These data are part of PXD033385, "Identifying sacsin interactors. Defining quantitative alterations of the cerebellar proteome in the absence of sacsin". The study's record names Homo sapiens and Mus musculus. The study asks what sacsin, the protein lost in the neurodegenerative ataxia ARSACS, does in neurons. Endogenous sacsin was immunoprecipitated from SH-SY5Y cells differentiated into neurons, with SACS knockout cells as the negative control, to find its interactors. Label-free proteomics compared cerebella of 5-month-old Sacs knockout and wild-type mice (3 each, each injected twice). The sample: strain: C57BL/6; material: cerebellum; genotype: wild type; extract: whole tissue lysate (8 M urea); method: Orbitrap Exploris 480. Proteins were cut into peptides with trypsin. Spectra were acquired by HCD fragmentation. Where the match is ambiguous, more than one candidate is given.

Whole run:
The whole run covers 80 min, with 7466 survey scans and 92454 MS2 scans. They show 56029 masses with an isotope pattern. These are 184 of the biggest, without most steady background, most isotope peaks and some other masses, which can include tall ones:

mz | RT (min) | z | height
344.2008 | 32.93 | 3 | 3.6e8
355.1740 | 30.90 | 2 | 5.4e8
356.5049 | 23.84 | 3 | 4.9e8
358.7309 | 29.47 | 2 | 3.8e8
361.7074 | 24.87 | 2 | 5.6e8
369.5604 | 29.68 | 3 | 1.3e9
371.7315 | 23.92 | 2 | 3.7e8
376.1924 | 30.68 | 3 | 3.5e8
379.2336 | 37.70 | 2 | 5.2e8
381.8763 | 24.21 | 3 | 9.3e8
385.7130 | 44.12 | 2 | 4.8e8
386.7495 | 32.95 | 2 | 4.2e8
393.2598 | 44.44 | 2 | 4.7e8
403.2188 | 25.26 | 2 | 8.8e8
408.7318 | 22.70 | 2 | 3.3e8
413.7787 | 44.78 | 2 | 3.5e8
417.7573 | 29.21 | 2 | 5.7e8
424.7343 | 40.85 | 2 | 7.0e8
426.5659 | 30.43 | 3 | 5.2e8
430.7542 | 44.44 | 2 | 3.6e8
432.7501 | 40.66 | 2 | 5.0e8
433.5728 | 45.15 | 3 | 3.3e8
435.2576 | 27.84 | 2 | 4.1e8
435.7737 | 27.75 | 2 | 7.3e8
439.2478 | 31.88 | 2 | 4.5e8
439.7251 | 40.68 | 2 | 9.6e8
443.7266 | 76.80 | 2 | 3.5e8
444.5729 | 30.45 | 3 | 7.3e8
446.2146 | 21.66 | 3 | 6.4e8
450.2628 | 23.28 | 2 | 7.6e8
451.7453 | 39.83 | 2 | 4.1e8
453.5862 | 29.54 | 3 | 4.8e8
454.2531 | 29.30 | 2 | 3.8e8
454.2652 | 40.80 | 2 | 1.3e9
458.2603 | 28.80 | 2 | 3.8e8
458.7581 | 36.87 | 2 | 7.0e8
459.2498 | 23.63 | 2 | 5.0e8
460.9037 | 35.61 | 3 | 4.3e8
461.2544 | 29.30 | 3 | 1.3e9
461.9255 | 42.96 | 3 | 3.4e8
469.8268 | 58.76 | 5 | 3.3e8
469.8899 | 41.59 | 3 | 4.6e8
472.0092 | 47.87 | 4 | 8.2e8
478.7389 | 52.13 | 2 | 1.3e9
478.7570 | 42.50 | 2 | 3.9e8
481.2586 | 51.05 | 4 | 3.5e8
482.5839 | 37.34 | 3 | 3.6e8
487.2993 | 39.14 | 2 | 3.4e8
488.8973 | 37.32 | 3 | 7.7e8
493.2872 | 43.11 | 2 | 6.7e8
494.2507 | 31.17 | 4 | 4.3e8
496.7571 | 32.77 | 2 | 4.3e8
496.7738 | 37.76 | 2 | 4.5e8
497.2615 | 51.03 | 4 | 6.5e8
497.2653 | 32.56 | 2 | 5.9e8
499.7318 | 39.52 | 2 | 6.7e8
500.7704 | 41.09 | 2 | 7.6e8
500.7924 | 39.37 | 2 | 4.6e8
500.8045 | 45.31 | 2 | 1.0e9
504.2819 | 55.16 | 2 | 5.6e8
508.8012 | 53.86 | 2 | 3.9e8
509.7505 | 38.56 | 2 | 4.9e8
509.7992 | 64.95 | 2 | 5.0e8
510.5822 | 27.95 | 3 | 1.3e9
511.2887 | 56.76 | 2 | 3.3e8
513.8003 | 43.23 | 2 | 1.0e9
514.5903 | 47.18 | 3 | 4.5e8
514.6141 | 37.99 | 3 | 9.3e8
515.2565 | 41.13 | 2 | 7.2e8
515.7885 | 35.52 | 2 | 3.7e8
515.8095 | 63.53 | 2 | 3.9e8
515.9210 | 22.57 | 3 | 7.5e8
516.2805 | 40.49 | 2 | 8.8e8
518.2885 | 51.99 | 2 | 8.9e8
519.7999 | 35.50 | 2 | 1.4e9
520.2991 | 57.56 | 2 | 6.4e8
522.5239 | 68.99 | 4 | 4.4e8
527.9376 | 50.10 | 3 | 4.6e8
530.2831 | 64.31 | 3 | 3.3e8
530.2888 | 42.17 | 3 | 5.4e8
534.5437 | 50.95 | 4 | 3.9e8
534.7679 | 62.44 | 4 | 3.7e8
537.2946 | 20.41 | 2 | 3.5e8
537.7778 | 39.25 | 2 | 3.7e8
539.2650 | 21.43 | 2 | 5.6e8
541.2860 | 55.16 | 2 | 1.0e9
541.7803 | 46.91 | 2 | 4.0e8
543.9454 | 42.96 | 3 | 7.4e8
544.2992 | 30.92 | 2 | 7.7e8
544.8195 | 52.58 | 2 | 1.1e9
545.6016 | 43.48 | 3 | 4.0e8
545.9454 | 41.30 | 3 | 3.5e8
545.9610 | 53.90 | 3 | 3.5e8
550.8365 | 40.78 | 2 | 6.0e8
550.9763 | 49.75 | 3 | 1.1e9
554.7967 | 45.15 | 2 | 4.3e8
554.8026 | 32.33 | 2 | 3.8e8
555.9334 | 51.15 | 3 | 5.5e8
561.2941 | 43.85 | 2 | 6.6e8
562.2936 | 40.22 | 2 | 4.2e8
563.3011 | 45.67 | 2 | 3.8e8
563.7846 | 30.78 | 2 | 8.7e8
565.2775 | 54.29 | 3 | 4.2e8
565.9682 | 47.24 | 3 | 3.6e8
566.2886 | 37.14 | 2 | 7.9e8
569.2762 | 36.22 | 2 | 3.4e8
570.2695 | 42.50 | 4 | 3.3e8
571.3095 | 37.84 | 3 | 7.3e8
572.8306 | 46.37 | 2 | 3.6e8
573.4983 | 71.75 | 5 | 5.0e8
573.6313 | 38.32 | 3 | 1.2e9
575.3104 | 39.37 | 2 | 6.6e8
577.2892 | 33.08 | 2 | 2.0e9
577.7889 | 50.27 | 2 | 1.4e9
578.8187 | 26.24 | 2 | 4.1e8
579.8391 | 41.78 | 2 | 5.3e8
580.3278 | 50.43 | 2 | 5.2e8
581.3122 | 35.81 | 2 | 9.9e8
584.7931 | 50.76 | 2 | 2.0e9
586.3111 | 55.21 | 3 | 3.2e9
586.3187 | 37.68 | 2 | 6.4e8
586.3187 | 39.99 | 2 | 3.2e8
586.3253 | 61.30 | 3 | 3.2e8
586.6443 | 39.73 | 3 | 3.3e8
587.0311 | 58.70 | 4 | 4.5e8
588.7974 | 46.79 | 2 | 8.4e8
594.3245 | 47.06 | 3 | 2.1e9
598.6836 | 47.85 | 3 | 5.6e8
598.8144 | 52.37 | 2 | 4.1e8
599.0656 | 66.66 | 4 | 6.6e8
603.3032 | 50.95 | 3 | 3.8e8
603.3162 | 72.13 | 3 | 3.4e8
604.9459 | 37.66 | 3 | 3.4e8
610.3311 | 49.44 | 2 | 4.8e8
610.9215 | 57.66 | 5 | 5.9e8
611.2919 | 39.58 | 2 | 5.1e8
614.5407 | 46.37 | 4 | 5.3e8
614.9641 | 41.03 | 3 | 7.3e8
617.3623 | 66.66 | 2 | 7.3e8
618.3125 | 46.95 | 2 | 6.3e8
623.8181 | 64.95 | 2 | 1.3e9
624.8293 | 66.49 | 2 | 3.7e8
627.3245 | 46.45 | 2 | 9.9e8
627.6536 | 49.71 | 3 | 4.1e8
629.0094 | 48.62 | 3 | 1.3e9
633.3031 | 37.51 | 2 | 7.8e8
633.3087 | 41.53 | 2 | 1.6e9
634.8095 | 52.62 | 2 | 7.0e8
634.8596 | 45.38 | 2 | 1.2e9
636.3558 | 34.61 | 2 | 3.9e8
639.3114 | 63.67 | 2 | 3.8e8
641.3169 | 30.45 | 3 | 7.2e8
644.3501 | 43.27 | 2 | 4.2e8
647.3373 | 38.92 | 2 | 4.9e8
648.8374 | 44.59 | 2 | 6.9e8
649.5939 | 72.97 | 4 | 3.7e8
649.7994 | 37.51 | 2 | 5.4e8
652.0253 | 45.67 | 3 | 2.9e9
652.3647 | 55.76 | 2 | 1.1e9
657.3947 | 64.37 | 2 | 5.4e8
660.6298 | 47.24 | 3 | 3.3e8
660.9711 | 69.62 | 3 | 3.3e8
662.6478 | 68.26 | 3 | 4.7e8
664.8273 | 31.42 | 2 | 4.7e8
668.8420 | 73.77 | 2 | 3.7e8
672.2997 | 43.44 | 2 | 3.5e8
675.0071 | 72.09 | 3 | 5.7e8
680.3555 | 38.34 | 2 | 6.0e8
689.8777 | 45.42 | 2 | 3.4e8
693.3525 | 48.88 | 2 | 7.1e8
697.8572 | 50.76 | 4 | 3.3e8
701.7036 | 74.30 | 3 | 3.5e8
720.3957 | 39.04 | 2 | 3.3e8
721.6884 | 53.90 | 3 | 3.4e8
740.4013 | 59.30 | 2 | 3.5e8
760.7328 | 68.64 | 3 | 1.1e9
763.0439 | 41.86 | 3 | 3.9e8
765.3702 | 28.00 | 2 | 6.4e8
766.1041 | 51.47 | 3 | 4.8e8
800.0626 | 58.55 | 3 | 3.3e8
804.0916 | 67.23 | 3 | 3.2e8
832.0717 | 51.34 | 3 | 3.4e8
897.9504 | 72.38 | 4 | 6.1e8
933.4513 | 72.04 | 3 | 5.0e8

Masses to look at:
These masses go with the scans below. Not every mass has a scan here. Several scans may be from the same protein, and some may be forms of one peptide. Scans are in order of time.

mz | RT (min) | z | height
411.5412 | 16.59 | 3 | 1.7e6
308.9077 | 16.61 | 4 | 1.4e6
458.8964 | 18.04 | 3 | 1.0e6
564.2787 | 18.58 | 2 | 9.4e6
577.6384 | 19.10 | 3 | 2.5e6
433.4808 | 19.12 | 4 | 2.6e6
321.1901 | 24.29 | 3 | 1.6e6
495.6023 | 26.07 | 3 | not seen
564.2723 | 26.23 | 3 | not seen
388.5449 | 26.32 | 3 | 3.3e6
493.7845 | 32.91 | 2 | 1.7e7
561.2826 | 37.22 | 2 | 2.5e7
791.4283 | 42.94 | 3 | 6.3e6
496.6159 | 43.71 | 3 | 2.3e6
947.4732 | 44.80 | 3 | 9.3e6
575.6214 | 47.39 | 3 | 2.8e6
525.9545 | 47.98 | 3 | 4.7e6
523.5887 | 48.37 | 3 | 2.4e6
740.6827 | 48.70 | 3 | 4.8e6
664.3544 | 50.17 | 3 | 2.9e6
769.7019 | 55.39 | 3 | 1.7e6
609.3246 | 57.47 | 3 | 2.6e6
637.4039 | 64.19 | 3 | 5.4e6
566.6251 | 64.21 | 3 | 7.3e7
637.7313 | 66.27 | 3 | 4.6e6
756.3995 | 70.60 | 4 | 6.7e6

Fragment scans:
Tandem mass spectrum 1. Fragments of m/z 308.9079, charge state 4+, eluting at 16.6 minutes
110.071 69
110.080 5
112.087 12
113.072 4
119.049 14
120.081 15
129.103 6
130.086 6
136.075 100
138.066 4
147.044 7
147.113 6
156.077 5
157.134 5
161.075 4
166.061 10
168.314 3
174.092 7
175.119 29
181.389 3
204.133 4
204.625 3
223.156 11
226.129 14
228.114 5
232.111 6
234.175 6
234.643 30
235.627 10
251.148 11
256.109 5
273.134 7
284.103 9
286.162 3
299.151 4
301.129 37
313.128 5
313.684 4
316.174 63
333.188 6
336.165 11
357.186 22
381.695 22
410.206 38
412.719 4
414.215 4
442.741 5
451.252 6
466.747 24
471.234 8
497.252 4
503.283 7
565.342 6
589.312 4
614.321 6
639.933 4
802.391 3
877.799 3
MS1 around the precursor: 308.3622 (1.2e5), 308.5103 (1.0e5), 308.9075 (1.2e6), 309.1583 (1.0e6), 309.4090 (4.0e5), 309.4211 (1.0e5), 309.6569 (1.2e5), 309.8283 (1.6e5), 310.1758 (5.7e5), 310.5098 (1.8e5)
Fragment annotation: y1 at 175.119; y3^2 at 234.643; y4^2 at 316.174; y5^2 at 381.695; y6^2 at 410.206; y7^2 at 466.747; y8^3 at 357.186; b2 at 301.129; b3 at 414.215; b4 at 471.234; y3-17 at 451.252; y3-17^2 at 226.129; a2 at 273.134; internal HL-28 at 223.156; internal HL at 251.148; imm H at 110.071; imm R-17 at 112.087; imm Y at 136.075
Putative IDs:
1) YHLGMYHRR (very high, 99%)

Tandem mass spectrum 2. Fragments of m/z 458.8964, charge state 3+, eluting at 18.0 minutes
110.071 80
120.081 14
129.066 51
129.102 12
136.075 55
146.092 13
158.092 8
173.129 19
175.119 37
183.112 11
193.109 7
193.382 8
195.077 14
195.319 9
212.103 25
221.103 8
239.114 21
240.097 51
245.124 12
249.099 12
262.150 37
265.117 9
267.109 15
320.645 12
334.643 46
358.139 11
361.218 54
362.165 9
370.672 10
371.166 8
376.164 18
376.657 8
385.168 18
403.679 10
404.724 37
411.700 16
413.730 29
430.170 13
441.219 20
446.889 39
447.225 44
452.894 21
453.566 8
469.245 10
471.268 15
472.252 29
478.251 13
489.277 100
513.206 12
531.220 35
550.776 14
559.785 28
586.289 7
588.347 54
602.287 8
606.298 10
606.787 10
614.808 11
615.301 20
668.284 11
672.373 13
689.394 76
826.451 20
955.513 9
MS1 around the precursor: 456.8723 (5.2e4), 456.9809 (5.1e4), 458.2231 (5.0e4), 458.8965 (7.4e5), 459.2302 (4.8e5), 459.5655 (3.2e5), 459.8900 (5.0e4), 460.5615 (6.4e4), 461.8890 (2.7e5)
Fragment annotation: y1 at 175.119; y2 at 262.150; y3 at 361.218; y4 at 489.277; y5 at 588.347; y6 at 689.394; y7 at 826.451; y7^2 at 413.730; y8^2 at 478.251; y9^2 at 559.785; y1-17 at 158.092; y2-17 at 245.124; y4-18 at 471.268; y4-17 at 472.252; y6-17 at 672.373; y7-18^2 at 404.724; y8-18^2 at 469.245; y9-18^2 at 550.776; y10-18^2 at 614.808; y10-17^2 at 615.301; b2-18 at 239.114; b2-17 at 240.097; b4-18 at 531.220; b5-18 at 668.284; b5-18^2 at 334.643; b6-18^2 at 385.168; prec-18^3 at 452.894; internal EH-18 at 249.099; internal EH at 267.109; internal YEH at 430.170; imm H at 110.071; imm Y at 136.075
Putative IDs:
1) QQYEHTVQVSR (very high, 99%)

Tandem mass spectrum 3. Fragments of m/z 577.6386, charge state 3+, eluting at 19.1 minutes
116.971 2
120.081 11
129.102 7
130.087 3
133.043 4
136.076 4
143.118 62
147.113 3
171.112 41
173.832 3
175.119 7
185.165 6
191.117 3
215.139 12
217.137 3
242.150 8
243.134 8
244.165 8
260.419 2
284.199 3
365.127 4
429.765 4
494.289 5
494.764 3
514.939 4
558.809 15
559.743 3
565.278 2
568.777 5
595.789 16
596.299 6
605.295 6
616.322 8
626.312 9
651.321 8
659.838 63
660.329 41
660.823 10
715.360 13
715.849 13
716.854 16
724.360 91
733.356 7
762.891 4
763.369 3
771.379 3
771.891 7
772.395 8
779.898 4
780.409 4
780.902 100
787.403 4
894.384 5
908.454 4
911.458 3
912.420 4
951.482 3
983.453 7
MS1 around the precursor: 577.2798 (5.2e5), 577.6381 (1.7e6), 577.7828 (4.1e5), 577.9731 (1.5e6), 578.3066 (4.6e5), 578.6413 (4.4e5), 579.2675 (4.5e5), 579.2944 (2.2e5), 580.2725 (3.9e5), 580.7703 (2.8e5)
Fragment annotation: y1 at 147.113; y7^2 at 429.765; y8^2 at 494.289; y9^2 at 558.809; y10^2 at 616.322; y11^2 at 659.838; y12^2 at 724.360; y13^2 at 780.902; b2 at 171.112; b3 at 284.199; y1-18 at 129.102; y1-17 at 130.087; y11-17^2 at 651.321; y12-18^2 at 715.360; y12-17^2 at 715.849; y13-18^2 at 771.891; y13-17^2 at 772.395; a2 at 143.118; internal TL at 215.139; internal IE at 243.134
Putative IDs:
1) AVIESDEEQGRTLRK (very high, 99%)

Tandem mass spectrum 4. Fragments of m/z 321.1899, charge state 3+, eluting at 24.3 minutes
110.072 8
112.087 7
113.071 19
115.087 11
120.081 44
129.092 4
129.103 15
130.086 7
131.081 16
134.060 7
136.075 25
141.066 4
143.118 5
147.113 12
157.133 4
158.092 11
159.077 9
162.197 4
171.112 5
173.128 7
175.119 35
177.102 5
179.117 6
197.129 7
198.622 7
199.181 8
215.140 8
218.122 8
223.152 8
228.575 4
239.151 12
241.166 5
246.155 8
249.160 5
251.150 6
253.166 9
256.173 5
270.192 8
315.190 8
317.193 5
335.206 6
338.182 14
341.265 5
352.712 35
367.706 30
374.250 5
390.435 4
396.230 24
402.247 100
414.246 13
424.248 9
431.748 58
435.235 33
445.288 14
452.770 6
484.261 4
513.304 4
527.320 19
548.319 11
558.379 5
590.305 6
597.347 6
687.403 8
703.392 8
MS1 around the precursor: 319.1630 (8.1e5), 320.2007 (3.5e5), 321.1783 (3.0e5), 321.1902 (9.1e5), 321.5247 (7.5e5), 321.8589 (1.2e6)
Fragment annotation: y1 at 175.119; y2 at 338.182; y3 at 435.235; y3^2 at 218.122; y4 at 548.319; y5^2 at 352.712; y6^2 at 402.247; y7^2 at 452.770; b2 at 159.077; b4 at 414.246; y1-17 at 158.092; b2-18 at 141.066; b4-18^2 at 198.622; a2 at 131.081; prec-18^3 at 315.190; internal RL at 270.192; imm R-17 at 112.087; imm Y at 136.075
Putative IDs:
1) GTVRLPYR (very high, 99%)

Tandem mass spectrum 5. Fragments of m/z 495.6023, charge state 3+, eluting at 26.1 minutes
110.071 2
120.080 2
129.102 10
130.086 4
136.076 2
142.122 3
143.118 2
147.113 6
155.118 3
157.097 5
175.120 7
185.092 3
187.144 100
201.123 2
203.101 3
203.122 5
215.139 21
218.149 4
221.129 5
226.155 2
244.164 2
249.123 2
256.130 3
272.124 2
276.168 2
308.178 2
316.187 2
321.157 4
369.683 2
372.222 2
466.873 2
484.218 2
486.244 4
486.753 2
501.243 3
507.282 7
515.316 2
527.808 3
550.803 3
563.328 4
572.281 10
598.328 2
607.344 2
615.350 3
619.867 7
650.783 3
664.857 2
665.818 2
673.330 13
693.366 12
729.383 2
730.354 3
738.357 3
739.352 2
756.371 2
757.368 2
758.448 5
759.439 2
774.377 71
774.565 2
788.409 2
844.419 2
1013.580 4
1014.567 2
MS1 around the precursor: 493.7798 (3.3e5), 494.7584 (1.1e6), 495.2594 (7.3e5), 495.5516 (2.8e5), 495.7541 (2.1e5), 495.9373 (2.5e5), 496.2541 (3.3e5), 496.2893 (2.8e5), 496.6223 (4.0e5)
Fragment annotation: y1 at 147.113; y2 at 218.149; y7 at 788.409; y9^2 at 507.282; y10^2 at 550.803; y11^2 at 607.344; y12^2 at 664.857; y13^2 at 693.366; b2 at 157.097; b3 at 272.124; y1-17 at 130.086; y2-17 at 201.123; y11-18^2 at 598.328; a2 at 129.102
Putative IDs:
1) VGDLSPKQEEALAK (very high, 99%)

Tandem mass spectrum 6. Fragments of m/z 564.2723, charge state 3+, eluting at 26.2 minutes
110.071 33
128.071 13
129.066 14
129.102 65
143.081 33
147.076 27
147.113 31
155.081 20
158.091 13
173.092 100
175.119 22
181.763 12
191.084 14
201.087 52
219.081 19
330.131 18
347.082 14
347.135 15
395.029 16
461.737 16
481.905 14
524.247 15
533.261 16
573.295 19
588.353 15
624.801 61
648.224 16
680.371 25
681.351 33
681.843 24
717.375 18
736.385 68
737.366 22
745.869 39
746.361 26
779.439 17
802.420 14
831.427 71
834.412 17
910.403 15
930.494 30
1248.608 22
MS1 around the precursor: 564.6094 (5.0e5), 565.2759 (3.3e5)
Fragment annotation: y1 at 147.113; y5 at 588.353; y6 at 717.375; y7 at 831.427; y8 at 930.494; y10^2 at 573.295; y11 at 1248.608; y11^2 at 624.801; y12^2 at 681.351; y13^2 at 745.869; b2 at 201.087; b3 at 330.131; y1-18 at 129.102; y13-17^2 at 737.366; a2 at 173.092
Putative IDs:
1) AEELCSQVNEGVREK (very high, 99%)

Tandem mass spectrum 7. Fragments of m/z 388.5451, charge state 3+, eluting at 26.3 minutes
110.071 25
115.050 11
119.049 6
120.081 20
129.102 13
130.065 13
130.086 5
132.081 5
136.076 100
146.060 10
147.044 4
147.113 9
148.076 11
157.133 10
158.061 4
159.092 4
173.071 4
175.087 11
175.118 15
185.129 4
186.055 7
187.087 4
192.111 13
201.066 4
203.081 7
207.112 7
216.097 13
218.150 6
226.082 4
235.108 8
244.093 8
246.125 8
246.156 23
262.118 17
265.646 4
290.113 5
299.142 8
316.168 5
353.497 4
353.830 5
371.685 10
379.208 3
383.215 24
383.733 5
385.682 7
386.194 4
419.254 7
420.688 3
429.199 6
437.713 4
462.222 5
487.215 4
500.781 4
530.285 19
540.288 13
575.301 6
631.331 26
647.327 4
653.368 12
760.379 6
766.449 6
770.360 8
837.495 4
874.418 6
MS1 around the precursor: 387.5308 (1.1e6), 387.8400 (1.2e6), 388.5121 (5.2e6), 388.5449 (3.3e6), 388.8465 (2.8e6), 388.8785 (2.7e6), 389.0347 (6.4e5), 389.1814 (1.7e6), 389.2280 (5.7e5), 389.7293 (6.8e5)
Fragment annotation: y1 at 147.113; y4 at 540.288; y5 at 653.368; y6 at 766.449; y6^2 at 383.733; y7 at 837.495; y7^2 at 419.254; y8^2 at 500.781; y1-18 at 129.102; y1-17 at 130.086; a2 at 299.142; internal LHQ at 379.208; imm H at 110.071; imm Y at 136.076
Putative IDs:
1) YYALLHQQK (very high, 99%)

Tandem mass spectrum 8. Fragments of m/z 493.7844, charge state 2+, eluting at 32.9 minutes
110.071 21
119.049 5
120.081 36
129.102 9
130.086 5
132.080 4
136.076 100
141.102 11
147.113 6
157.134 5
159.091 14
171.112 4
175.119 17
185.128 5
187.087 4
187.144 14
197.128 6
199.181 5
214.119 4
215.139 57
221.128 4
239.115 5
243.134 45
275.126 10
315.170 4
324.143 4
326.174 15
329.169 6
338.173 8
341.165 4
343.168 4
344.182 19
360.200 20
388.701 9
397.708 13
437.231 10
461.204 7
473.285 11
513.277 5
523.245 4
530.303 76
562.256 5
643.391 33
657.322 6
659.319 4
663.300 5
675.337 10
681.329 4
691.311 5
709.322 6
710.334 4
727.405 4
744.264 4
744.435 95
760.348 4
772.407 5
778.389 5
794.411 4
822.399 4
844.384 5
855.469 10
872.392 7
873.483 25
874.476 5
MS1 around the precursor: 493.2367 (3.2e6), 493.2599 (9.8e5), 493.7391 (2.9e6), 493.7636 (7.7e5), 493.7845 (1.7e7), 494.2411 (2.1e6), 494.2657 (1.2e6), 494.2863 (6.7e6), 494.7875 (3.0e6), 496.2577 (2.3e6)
Fragment annotation: y1 at 175.119; y3 at 360.200; y4 at 473.285; y5 at 530.303; y6 at 643.391; y7 at 744.435; y8 at 873.483; b2 at 243.134; b3 at 344.182; y3-17 at 343.168; y5-17 at 513.277; y7-17 at 727.405; y8-18 at 855.469; b3-18 at 326.174; a2 at 215.139; internal LG at 171.112
Putative IDs:
1) LETLGIGQR (very high, 99%)

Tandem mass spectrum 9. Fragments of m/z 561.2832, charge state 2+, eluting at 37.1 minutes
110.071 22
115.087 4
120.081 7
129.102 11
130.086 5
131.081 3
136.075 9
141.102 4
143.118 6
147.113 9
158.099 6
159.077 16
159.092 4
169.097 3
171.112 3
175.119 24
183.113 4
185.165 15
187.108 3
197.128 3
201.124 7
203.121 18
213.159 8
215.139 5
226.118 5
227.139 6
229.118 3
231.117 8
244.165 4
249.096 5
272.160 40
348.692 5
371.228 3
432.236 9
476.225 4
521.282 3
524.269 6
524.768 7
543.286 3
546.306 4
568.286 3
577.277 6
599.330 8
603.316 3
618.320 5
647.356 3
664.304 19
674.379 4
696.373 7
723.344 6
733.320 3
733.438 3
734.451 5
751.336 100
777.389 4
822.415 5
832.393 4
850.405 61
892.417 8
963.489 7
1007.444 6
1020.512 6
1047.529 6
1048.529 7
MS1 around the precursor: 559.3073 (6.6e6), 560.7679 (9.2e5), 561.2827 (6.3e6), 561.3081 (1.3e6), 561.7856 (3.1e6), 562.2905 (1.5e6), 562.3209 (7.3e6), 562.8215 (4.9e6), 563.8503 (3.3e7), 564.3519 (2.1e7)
Fragment annotation: y1 at 175.119; y3 at 476.225; y4 at 577.277; y5 at 664.304; y6 at 751.336; y7 at 850.405; y8 at 963.489; y9 at 1020.512; b2 at 159.077; b3 at 272.160; b4 at 371.228; y6-18 at 733.320; y7-18 at 832.393; a2 at 131.081; a3 at 244.165; internal GL-28 at 143.118; internal VS-18 at 169.097; internal GL at 171.112; internal LV-28 at 185.165; internal VS at 187.108; internal LV at 213.159; imm W at 159.092
Putative IDs:
1) TGLVSSTWDR (very high, 99%)

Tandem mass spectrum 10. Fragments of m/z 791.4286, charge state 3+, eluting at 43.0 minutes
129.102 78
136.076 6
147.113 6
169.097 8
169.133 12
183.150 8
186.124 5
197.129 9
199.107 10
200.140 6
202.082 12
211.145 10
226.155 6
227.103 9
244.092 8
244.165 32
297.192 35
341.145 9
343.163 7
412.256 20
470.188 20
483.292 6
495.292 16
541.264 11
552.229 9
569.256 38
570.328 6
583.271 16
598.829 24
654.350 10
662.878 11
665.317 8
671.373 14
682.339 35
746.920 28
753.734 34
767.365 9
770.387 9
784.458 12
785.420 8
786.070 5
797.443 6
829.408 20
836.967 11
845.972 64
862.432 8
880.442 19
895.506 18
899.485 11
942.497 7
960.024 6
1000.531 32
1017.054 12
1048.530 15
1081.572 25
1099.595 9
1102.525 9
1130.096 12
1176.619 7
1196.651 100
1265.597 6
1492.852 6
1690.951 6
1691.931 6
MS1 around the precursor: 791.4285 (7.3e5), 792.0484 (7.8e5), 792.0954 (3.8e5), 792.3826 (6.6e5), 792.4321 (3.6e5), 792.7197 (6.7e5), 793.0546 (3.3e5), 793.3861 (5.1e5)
Fragment annotation: y1 at 147.113; y2 at 244.165; y4 at 412.256; y5 at 483.292; y6 at 570.328; y7 at 671.373; y8 at 784.458; y9 at 899.485; y10 at 1000.531; y11 at 1099.595; y12 at 1196.651; y12^2 at 598.829; y13^2 at 662.878; y15 at 1492.852; y15^2 at 746.920; y16^2 at 797.443; y17 at 1690.951; y17^2 at 845.972; y18^2 at 895.506; y19^2 at 960.024; y20^2 at 1017.054; y21^2 at 1081.572; y22^2 at 1130.096; y22^3 at 753.734; b2 at 211.145; b5 at 583.271; b6 at 682.339; b8 at 880.442; b10 at 1048.530; b11 at 1176.619; y1-18 at 129.102; y2-18 at 226.155; y3-18 at 297.192; y7-17 at 654.350; y17-18^2 at 836.967; b6-17 at 665.317; b8-18 at 862.432; a2 at 183.150; prec-18^3 at 785.420; internal PA at 169.097; internal VP-28 at 169.133; internal VP at 197.129; internal PT at 199.107; internal AK at 200.140; internal PE at 227.103; internal EN at 244.092; internal PEN at 341.145; internal NEV at 343.163; internal PENE at 470.188; internal PTPAK at 495.292; internal PENEV at 569.256
Putative IDs:
1) IPENEVPTPAKPVTDLTSAPAPK (very high, 99%)

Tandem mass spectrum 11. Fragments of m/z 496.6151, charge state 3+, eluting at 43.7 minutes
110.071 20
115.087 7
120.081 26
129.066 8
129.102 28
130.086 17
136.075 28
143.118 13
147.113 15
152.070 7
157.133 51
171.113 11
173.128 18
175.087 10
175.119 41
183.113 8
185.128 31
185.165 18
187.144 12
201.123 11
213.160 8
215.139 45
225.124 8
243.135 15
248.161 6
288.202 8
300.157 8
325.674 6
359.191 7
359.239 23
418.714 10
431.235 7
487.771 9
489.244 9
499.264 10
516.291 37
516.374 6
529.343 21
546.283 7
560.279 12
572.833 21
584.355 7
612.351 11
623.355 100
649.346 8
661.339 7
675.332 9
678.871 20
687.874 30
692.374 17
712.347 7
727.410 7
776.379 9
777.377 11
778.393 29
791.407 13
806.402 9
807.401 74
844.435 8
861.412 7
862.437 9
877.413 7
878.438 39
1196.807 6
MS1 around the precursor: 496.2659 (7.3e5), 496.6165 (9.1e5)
Fragment annotation: y1 at 175.119; y7^2 at 431.235; y8^2 at 487.771; y9^2 at 516.291; y10^2 at 572.833; y11^2 at 623.355; y12^2 at 687.874; b2 at 243.135; y7-17 at 844.435; y12-18^2 at 678.871; b2-18 at 225.124; a2 at 215.139; imm F at 120.081
Putative IDs:
1) LETLGIGQRTPFR (very high, 99%)

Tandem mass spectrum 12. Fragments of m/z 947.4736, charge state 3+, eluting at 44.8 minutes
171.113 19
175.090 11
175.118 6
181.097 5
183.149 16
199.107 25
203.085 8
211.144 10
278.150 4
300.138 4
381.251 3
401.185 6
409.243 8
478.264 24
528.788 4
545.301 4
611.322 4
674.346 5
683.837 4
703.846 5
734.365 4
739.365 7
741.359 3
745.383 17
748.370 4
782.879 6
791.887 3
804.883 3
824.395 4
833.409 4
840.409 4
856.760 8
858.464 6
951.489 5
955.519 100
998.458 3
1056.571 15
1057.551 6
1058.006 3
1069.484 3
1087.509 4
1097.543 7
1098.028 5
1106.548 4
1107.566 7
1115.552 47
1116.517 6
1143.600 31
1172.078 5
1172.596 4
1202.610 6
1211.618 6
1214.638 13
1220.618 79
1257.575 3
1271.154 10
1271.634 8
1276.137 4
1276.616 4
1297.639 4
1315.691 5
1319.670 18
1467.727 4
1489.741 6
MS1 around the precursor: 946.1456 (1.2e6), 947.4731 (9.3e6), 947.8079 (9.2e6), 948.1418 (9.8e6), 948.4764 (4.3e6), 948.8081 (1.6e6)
Fragment annotation: y1 at 175.118; y4 at 545.301; y5 at 674.346; y6 at 745.383; y7 at 858.464; y8 at 955.519; y8^2 at 478.264; y9 at 1056.571; y9^2 at 528.788; y10 at 1143.600; y11 at 1214.638; y12 at 1315.691; y14 at 1489.741; y21^2 at 1115.552; y23^2 at 1220.618; y25^2 at 1319.670; b2 at 203.085; b3 at 300.138; b4 at 401.185; b6 at 611.322; y21-18^2 at 1106.548; y23-18^2 at 1211.618; b16-18^2 at 804.883; b17-18^2 at 840.409; a2 at 175.090; internal PT-28 at 171.113; internal PT-18 at 181.097; internal PI-28 at 183.149; internal PT at 199.107; internal PI at 211.144; internal PTPI at 409.243
Putative IDs:
1) MAPTPIPTRSPSDSSTASTPIAEQIER (very high, 99%)

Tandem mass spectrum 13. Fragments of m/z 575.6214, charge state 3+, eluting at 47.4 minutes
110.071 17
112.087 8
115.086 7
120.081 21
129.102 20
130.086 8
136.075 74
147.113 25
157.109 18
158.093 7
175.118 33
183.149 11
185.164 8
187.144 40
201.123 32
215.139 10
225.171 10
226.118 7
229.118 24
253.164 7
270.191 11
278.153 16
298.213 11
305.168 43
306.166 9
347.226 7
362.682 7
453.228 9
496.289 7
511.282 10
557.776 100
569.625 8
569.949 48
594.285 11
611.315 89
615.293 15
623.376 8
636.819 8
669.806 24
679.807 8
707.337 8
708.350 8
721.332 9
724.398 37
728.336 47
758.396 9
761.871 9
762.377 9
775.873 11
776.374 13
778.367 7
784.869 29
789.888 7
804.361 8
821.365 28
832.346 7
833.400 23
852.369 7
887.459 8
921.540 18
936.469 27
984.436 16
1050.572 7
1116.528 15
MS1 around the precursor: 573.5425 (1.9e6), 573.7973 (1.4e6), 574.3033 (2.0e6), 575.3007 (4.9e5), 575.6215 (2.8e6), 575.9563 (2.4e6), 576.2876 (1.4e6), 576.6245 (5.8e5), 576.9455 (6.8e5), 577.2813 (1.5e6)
Fragment annotation: y1 at 175.118; y3 at 453.228; y4^2 at 305.168; y5^2 at 362.682; y8^2 at 557.776; y9^2 at 615.293; y10^2 at 679.807; y11^2 at 728.336; y12^2 at 784.869; b2 at 270.191; b4 at 496.289; b5 at 611.315; b5^2 at 306.166; b6 at 724.398; b7 at 887.459; b9 at 1116.528; b10^2 at 636.819; b12^2 at 775.873; y1-18 at 157.109; y1-17 at 158.093; y5-17 at 707.337; y6-17 at 821.365; y7-17 at 984.436; y12-17^2 at 776.374; b2-17 at 253.164; b5-17 at 594.285; prec-18^3 at 569.625; prec-17^3 at 569.949; internal N(deam)L-28 at 201.123; internal N(deam)L at 229.118; imm R-17 at 112.087; imm F at 120.081; imm Y at 136.075
Putative IDs:
1) RLPEN(deam)LYNDRMFR (very high, 99%)

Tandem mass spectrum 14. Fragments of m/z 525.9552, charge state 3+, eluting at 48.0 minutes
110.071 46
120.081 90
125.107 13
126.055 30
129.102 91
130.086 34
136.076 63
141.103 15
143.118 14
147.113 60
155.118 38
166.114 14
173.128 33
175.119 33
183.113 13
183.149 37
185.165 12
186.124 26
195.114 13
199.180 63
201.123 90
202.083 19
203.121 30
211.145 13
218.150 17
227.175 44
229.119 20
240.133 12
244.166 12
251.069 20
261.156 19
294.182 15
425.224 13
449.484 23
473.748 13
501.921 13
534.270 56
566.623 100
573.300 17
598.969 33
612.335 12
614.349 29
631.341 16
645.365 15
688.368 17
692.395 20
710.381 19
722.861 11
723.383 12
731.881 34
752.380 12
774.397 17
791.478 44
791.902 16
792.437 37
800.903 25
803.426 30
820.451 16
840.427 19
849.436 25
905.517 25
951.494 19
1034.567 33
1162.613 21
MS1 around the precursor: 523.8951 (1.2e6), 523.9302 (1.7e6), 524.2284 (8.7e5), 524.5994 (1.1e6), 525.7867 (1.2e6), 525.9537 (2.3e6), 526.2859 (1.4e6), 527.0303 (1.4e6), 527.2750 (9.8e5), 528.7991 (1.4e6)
Fragment annotation: y1 at 147.113; y2 at 261.156; y5 at 645.365; y6 at 792.437; y7 at 905.517; y8 at 1034.567; y9 at 1162.613; y10^2 at 631.341; y11^2 at 688.368; y12^2 at 731.881; b2 at 201.123; y1-18 at 129.102; y1-17 at 130.086; y9-17^2 at 573.300; y12-17^2 at 723.383; b2-18 at 183.113; a2 at 173.128; imm F at 120.081
Putative IDs:
1) LSNVQELFLRDNK (very high, 99%)

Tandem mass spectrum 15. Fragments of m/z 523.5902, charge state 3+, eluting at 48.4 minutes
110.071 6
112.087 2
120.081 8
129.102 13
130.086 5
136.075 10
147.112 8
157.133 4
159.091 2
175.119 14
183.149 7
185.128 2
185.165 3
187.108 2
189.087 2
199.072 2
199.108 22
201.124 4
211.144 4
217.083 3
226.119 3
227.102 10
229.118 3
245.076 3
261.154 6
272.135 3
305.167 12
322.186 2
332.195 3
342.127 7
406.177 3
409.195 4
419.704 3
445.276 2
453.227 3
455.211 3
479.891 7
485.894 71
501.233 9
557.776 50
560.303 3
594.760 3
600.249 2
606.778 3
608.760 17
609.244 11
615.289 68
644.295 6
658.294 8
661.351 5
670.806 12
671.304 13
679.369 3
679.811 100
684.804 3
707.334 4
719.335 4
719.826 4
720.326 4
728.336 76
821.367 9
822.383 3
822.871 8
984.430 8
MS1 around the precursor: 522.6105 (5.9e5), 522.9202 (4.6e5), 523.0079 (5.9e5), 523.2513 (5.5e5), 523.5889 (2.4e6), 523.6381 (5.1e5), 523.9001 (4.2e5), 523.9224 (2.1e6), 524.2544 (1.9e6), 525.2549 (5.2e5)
Relative to scan 13, this peptide measures about 156.09 Da lighter. Recurring here: that scan's y1, y3, y4^2, y8^2, y9^2, y10^2 and y11^2. Shifted by that mass: that scan's b5 to 455.211 (b4 here).
Fragment annotation: y1 at 175.119; y2 at 322.186; y3 at 453.227; y4^2 at 305.167; y6^2 at 419.704; y7^2 at 501.233; y8^2 at 557.776; y9^2 at 615.289; y10^2 at 679.811; y11^2 at 728.336; y11^3 at 485.894; b2 at 211.144; b4 at 455.211; y5-17 at 707.334; y6-17 at 821.367; y7-17 at 984.430; y9-17^2 at 606.778; y10-18^2 at 670.806; y11-18^2 at 719.335; y11-17^2 at 719.826; a2 at 183.149; internal PE-28 at 199.108; internal N(deam)L-28 at 201.124; internal EN(deam)-28 at 217.083; internal PE at 227.102; internal N(deam)L at 229.118; internal EN(deam) at 245.076; internal DR at 272.135; internal PEN(deam) at 342.127; imm R-17 at 112.087; imm F at 120.081; imm Y at 136.075; y10-18^2 M+1 at 671.304; y11-17^2 M+1 at 720.326
Putative IDs:
1) LPEN(deam)LYNDRMFR (very high, 99%)

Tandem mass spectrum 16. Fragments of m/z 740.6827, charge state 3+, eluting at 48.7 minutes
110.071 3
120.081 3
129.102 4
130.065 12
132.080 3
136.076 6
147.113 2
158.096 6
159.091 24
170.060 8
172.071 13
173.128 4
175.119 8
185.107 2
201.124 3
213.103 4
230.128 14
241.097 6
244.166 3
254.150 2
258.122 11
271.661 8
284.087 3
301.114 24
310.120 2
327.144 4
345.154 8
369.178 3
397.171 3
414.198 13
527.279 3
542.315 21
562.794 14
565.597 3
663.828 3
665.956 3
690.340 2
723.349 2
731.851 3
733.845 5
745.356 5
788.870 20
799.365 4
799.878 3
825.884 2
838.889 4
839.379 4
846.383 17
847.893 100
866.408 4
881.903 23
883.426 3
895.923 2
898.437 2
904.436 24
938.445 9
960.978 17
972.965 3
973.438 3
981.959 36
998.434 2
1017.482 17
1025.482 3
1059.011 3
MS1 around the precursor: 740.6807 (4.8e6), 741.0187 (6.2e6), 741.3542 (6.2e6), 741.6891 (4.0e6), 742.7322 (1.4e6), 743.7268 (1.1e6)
Fragment annotation: y1 at 175.119; y5 at 542.315; y5^2 at 271.661; y10^2 at 527.279; y11^2 at 562.794; y13^2 at 663.828; y14^2 at 745.356; y15^2 at 788.870; y16^2 at 846.383; y17^2 at 881.903; y18^2 at 938.445; y19^2 at 981.959; y20^2 at 1017.482; b2 at 258.122; b3 at 345.154; y8-17 at 866.408; y19-17^2 at 973.438; b3-18 at 327.144; a2 at 230.128; internal SL-28 at 173.128; internal SL at 201.124; imm Y at 136.076; imm W at 159.091
Putative IDs:
1) WASLADSYSDAGLPEDGPGRR (very high, 99%)

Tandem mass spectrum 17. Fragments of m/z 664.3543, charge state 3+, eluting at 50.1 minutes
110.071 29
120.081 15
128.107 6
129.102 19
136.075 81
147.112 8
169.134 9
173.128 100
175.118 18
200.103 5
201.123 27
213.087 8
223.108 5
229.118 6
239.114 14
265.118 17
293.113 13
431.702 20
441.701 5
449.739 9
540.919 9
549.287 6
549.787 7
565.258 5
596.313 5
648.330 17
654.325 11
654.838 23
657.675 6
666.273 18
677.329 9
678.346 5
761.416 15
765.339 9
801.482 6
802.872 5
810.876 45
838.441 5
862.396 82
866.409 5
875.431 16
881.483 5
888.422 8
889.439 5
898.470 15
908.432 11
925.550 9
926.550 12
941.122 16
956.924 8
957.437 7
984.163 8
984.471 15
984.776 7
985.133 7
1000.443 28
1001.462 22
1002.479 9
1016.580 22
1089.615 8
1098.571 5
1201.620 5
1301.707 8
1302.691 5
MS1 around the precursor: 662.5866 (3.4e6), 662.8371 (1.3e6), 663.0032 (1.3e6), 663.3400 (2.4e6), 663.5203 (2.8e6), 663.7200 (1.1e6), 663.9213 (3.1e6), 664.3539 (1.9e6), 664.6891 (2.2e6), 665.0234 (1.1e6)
Fragment annotation: y1 at 147.112; y5 at 666.273; y6 at 765.339; y7 at 862.396; y7^2 at 431.702; b7 at 801.482; b9 at 1016.580; y1-18 at 129.102; imm F at 120.081
Putative IDs:
1) LTKPTLFTNIPVTC(cam)EEK (high, 90%)

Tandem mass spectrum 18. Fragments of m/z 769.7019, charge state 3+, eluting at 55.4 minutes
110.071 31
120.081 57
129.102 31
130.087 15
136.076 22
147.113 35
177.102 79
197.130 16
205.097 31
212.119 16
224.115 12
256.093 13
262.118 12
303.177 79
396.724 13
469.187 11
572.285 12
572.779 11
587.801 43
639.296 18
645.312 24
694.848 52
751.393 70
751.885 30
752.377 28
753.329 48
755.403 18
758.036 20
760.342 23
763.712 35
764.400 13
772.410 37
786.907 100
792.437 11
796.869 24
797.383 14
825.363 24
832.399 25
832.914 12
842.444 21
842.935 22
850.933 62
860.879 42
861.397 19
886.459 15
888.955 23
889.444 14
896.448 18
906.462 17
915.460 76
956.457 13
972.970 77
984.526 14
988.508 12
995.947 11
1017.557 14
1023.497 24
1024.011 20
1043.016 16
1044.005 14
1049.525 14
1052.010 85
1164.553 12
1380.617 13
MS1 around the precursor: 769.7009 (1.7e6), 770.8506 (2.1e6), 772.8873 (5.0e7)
Fragment annotation: y2 at 303.177; y10^2 at 587.801; y11^2 at 645.312; y12^2 at 694.848; y13^2 at 751.393; y14^2 at 786.907; y15^2 at 850.933; y16^2 at 915.460; y17^2 at 972.970; y18^2 at 1023.497; y19^2 at 1052.010; b2 at 205.097; b3 at 262.118; y16-18^2 at 906.462; a2 at 177.102; imm F at 120.081
Putative IDs:
1) GFGTDEQAIVDVVSNRSNDQR (very high, 99%)

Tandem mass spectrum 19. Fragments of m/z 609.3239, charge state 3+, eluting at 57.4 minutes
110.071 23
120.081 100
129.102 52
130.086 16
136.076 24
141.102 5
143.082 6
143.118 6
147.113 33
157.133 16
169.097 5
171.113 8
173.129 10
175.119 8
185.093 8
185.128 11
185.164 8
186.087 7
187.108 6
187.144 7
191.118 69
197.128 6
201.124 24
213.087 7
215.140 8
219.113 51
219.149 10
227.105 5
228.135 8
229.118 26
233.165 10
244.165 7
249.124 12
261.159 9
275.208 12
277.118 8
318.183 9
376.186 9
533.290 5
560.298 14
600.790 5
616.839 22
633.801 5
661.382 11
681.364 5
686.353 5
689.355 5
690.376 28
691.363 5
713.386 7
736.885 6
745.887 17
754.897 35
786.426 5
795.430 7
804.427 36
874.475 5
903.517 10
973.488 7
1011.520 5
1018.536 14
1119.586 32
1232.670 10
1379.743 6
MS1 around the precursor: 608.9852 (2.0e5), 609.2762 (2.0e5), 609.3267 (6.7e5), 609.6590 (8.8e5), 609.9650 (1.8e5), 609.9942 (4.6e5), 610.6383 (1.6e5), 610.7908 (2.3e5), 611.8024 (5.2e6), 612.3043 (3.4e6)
Fragment annotation: y1 at 147.113; y2 at 275.208; y4 at 533.290; y5 at 661.382; y7 at 903.517; y8 at 1018.536; y9 at 1119.586; y9^2 at 560.298; y10 at 1232.670; y10^2 at 616.839; y11 at 1379.743; y11^2 at 690.376; y12^2 at 754.897; y13^2 at 804.427; b2 at 219.113; b3 at 318.183; y1-18 at 129.102; y1-17 at 130.086; y11-18^2 at 681.364; y12-18^2 at 745.887; y13-18^2 at 795.430; b6-18 at 689.355; a2 at 191.118; internal LT-28 at 187.144; internal LT-18 at 197.128; internal VE-28 at 201.124; internal LT at 215.140; internal VE at 229.118; internal FL-28 at 233.165; internal EF-28 at 249.124; internal FL at 261.159; internal EF at 277.118; internal FVE at 376.186; imm F at 120.081
Putative IDs:
1) AFVEFLTDEIKEEKK (very high, 99%)

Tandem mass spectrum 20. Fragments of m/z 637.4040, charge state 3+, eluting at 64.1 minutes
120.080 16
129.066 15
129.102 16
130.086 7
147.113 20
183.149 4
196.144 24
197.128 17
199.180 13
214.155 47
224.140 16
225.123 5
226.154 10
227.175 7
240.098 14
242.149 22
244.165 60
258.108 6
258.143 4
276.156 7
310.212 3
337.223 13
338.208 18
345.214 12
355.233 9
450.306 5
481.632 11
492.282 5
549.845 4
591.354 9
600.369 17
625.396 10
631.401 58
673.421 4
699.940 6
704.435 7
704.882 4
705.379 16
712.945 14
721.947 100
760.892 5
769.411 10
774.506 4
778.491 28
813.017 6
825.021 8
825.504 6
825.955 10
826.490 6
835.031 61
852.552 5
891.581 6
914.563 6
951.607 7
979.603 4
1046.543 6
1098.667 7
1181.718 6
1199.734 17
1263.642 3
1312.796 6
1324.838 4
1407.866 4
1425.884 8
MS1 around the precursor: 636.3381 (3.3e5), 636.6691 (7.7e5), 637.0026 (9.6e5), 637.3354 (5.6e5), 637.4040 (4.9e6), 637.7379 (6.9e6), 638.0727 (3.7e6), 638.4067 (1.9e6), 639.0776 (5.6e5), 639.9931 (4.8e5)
Fragment annotation: y1 at 147.113; y2 at 244.165; y3 at 345.214; y4 at 492.282; y5 at 591.354; y6 at 704.435; y8 at 914.563; y11^2 at 673.421; y12^2 at 721.947; y13^2 at 778.491; y14^2 at 835.031; y15^2 at 891.581; b2 at 242.149; b3 at 355.233; y1-18 at 129.102; y1-17 at 130.086; y2-18 at 226.154; y12-18^2 at 712.945; b2-18 at 224.140; b2-17 at 225.123; b3-18 at 337.223; b3-17 at 338.208; b4-18 at 450.306; b8-17 at 979.603; b14-18^2 at 825.021; b14-17^2 at 825.504; a2 at 214.155; prec-18^3 at 631.401; internal IL-28 at 199.180; internal IL at 227.175; imm F at 120.080
Putative IDs:
1) QILLPFRKPLIVFTPK (very high, 99%)

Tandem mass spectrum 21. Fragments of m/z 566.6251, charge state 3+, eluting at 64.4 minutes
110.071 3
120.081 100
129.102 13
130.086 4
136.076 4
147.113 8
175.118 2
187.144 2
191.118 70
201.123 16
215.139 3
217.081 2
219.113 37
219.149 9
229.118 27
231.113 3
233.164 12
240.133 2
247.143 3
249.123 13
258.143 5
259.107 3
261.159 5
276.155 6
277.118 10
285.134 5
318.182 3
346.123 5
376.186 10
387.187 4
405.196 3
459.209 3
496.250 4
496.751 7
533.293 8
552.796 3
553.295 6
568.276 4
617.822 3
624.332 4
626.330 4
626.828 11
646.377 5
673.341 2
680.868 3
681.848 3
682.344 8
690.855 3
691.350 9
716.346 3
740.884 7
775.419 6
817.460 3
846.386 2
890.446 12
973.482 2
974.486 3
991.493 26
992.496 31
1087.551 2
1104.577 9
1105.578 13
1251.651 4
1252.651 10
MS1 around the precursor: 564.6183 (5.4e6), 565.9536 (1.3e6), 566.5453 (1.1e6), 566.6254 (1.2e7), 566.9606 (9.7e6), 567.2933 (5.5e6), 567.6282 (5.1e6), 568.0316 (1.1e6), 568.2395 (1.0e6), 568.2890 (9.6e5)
Relative to scan 19, this peptide measures about 128.10 Da lighter. The peaks in common include scan 19's b2, b3 and y1. Shifted by that mass: scan 19's y4 to 405.196 (y3 here), y5 to 533.293 (y4 here), y7 to 775.419 (y6 here), y8 to 890.446 (y7 here), y9 to 991.493 (y8 here).
Fragment annotation: y1 at 147.113; y2 at 276.155; y3 at 405.196; y4 at 533.293; y5 at 646.377; y6 at 775.419; y7 at 890.446; y8 at 991.493; y8^2 at 496.250; y9 at 1104.577; y9^2 at 552.796; y10 at 1251.651; y10^2 at 626.330; b2 at 219.113; b3 at 318.182; y1-18 at 129.102; y1-17 at 130.086; y2-18 at 258.143; y3-18 at 387.187; y8-18 at 973.482; y9-17 at 1087.551; y11-18^2 at 681.848; a2 at 191.118; internal LT-28 at 187.144; internal VE-28 at 201.123; internal LT at 215.139; internal TD at 217.081; internal FV-28 at 219.149; internal VE at 229.118; internal FL-28 at 233.164; internal FV at 247.143; internal EF-28 at 249.123; internal EF-18 at 259.107; internal FL at 261.159; internal EF at 277.118; internal TDE at 346.123; internal FVE at 376.186; internal LTDE at 459.209; imm F at 120.081; y8-18 M+1 at 974.486; y8 M+1 at 992.496
Putative IDs:
1) AFVEFLTDEIKEEK (very high, 99%)

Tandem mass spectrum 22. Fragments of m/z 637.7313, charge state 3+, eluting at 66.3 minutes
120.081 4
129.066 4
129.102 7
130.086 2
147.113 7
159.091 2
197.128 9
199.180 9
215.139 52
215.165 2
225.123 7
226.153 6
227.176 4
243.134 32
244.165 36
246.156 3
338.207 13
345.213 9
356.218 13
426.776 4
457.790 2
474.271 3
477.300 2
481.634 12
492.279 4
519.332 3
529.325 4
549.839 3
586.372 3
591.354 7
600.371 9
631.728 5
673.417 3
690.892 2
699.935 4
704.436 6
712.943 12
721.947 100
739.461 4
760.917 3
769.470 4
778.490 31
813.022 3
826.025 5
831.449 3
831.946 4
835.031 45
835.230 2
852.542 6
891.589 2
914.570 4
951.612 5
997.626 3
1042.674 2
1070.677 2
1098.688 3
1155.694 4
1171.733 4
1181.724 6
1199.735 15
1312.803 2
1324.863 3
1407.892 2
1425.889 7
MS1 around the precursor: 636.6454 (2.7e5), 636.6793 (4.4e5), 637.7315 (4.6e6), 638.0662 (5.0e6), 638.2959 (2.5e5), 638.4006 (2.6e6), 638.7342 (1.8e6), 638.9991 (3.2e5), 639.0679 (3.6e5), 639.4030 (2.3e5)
Compared with scan 20, this peptide measures about 0.98 Da heavier. Shared peaks include scan 20's y4, y5, y6, y8, y11^2, y12^2, y13^2 and y14^2. Shifted by that mass: scan 20's b2 to 243.134, b3 to 356.218.
Fragment annotation: y1 at 147.113; y2 at 244.165; y3 at 345.213; y4 at 492.279; y5 at 591.354; y6 at 704.436; y8 at 914.570; y8^2 at 457.790; y9 at 1042.674; y11^2 at 673.417; y12^2 at 721.947; y13^2 at 778.490; y13^3 at 519.332; y14^2 at 835.031; b2 at 243.134; b3 at 356.218; b8 at 997.626; y1-18 at 129.102; y1-17 at 130.086; y2-18 at 226.153; y4-18 at 474.271; y12-18^2 at 712.943; y14-18^2 at 826.025; b2-18 at 225.123; b3-18 at 338.207; a2 at 215.139; prec-18^3 at 631.728; internal IL-28 at 199.180; internal IL at 227.176; internal PFRK at 529.325; internal PFRKPL at 739.461; imm F at 120.081
Putative IDs:
1) Q(deam)ILLPFRKPLIVFTPK (very high, 98%)

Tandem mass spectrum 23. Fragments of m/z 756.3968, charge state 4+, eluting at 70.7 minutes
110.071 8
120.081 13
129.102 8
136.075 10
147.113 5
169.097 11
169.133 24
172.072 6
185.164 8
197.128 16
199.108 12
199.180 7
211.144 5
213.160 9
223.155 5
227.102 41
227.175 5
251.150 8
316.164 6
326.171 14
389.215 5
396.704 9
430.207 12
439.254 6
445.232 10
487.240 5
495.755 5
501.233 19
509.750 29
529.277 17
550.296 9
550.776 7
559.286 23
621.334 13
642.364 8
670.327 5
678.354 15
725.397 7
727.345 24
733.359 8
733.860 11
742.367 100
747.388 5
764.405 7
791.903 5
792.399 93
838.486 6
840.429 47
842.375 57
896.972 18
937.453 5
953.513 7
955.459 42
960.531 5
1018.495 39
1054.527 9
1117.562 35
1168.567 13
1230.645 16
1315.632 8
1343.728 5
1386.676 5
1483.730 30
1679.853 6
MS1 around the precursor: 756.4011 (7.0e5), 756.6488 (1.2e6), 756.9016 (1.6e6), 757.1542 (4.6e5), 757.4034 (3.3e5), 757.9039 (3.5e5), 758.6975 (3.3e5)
Fragment annotation: none made
Putative IDs: none found

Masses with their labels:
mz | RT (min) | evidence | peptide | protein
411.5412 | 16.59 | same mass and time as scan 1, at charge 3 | YHLGMYHRR | Ogdh
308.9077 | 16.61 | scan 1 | YHLGMYHRR | Ogdh
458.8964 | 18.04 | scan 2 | QQYEHTVQVSR | Sec14l2
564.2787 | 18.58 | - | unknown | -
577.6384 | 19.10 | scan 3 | AVIESDEEQGRTLRK | Scrn1
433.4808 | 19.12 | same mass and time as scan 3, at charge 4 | AVIESDEEQGRTLRK | Scrn1
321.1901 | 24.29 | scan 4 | GTVRLPYR | Slc8a2
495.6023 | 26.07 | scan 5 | VGDLSPKQEEALAK | Sec14l2
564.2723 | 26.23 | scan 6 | AEELCSQVNEGVREK | Itsn1 (or a close relative)
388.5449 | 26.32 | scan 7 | YYALLHQQK | Slc8a2
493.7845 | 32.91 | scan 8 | LETLGIGQR | Mat2b
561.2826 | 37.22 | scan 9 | TGLVSSTWDR | Appl1
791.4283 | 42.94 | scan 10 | IPENEVPTPAKPVTDLTSAPAPK | Itsn1
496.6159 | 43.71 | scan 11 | LETLGIGQRTPFR | Mat2b
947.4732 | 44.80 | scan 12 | MAPTPIPTRSPSDSSTASTPIAEQIER | Dbn1
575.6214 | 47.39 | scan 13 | RLPEN(deam)LYNDRMFR | UQCRB
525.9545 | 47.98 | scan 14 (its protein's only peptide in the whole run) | LSNVQELFLRDNK | Slitrk1 (rests on one peptide)
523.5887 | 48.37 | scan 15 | LPEN(deam)LYNDRMFR | UQCRB
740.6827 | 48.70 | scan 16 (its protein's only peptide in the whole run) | WASLADSYSDAGLPEDGPGRR | Cep170b (rests on one peptide)
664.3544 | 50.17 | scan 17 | LTKPTLFTNIPVTC(cam)EEK | Trappc13
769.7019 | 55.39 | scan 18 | GFGTDEQAIVDVVSNRSNDQR | Anxa7
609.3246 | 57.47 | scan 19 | AFVEFLTDEIKEEKK | C1qbp
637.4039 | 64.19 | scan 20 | QILLPFRKPLIVFTPK | Ogdh
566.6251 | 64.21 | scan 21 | AFVEFLTDEIKEEK | C1qbp
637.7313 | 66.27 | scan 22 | Q(deam)ILLPFRKPLIVFTPK | Ogdh
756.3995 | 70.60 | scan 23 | unknown | -

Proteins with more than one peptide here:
- Scans 1, 20 and 22: 2 peptides of 2-oxoglutarate dehydrogenase complex component E1 (Ogdh, Q60597). These scans cover residues 349-357 and 845-860 of its 1023 residues.
- Scans 2 and 5: 2 peptides of SEC14-like protein 2 (Sec14l2, Q99J08). These scans cover residues 5-18 and 276-286 of its 403 residues.
- Scans 4 and 7: 2 peptides of Sodium/calcium exchanger 2 (Slc8a2, Q8K596). These scans cover residues 340-348 and 553-560 of its 921 residues.
- Scans 6 and 10: 2 peptides of Intersectin-1 (Itsn1, Q9Z0R4). These scans cover residues 797-819 and 1406-1420 of its 1714 residues. 1 of the peptides could also come from a close relative.
- Scans 8 and 11: 2 peptides of Methionine adenosyltransferase 2 subunit beta (Mat2b, Q99LB6). These scans cover residues 300-312 of its 334 residues.
- Scans 13 and 15: 2 peptides of Cytochrome b-c1 complex subunit 7 (UQCRB, P14927, Homo sapiens). These scans cover residues 50-62 of its 111 residues.
- Scans 19 and 21: 2 peptides of Complement component 1 Q subcomponent-binding protein, mitochondrial (C1qbp, Q8R5L1). These scans cover residues 79-93 of its 279 residues.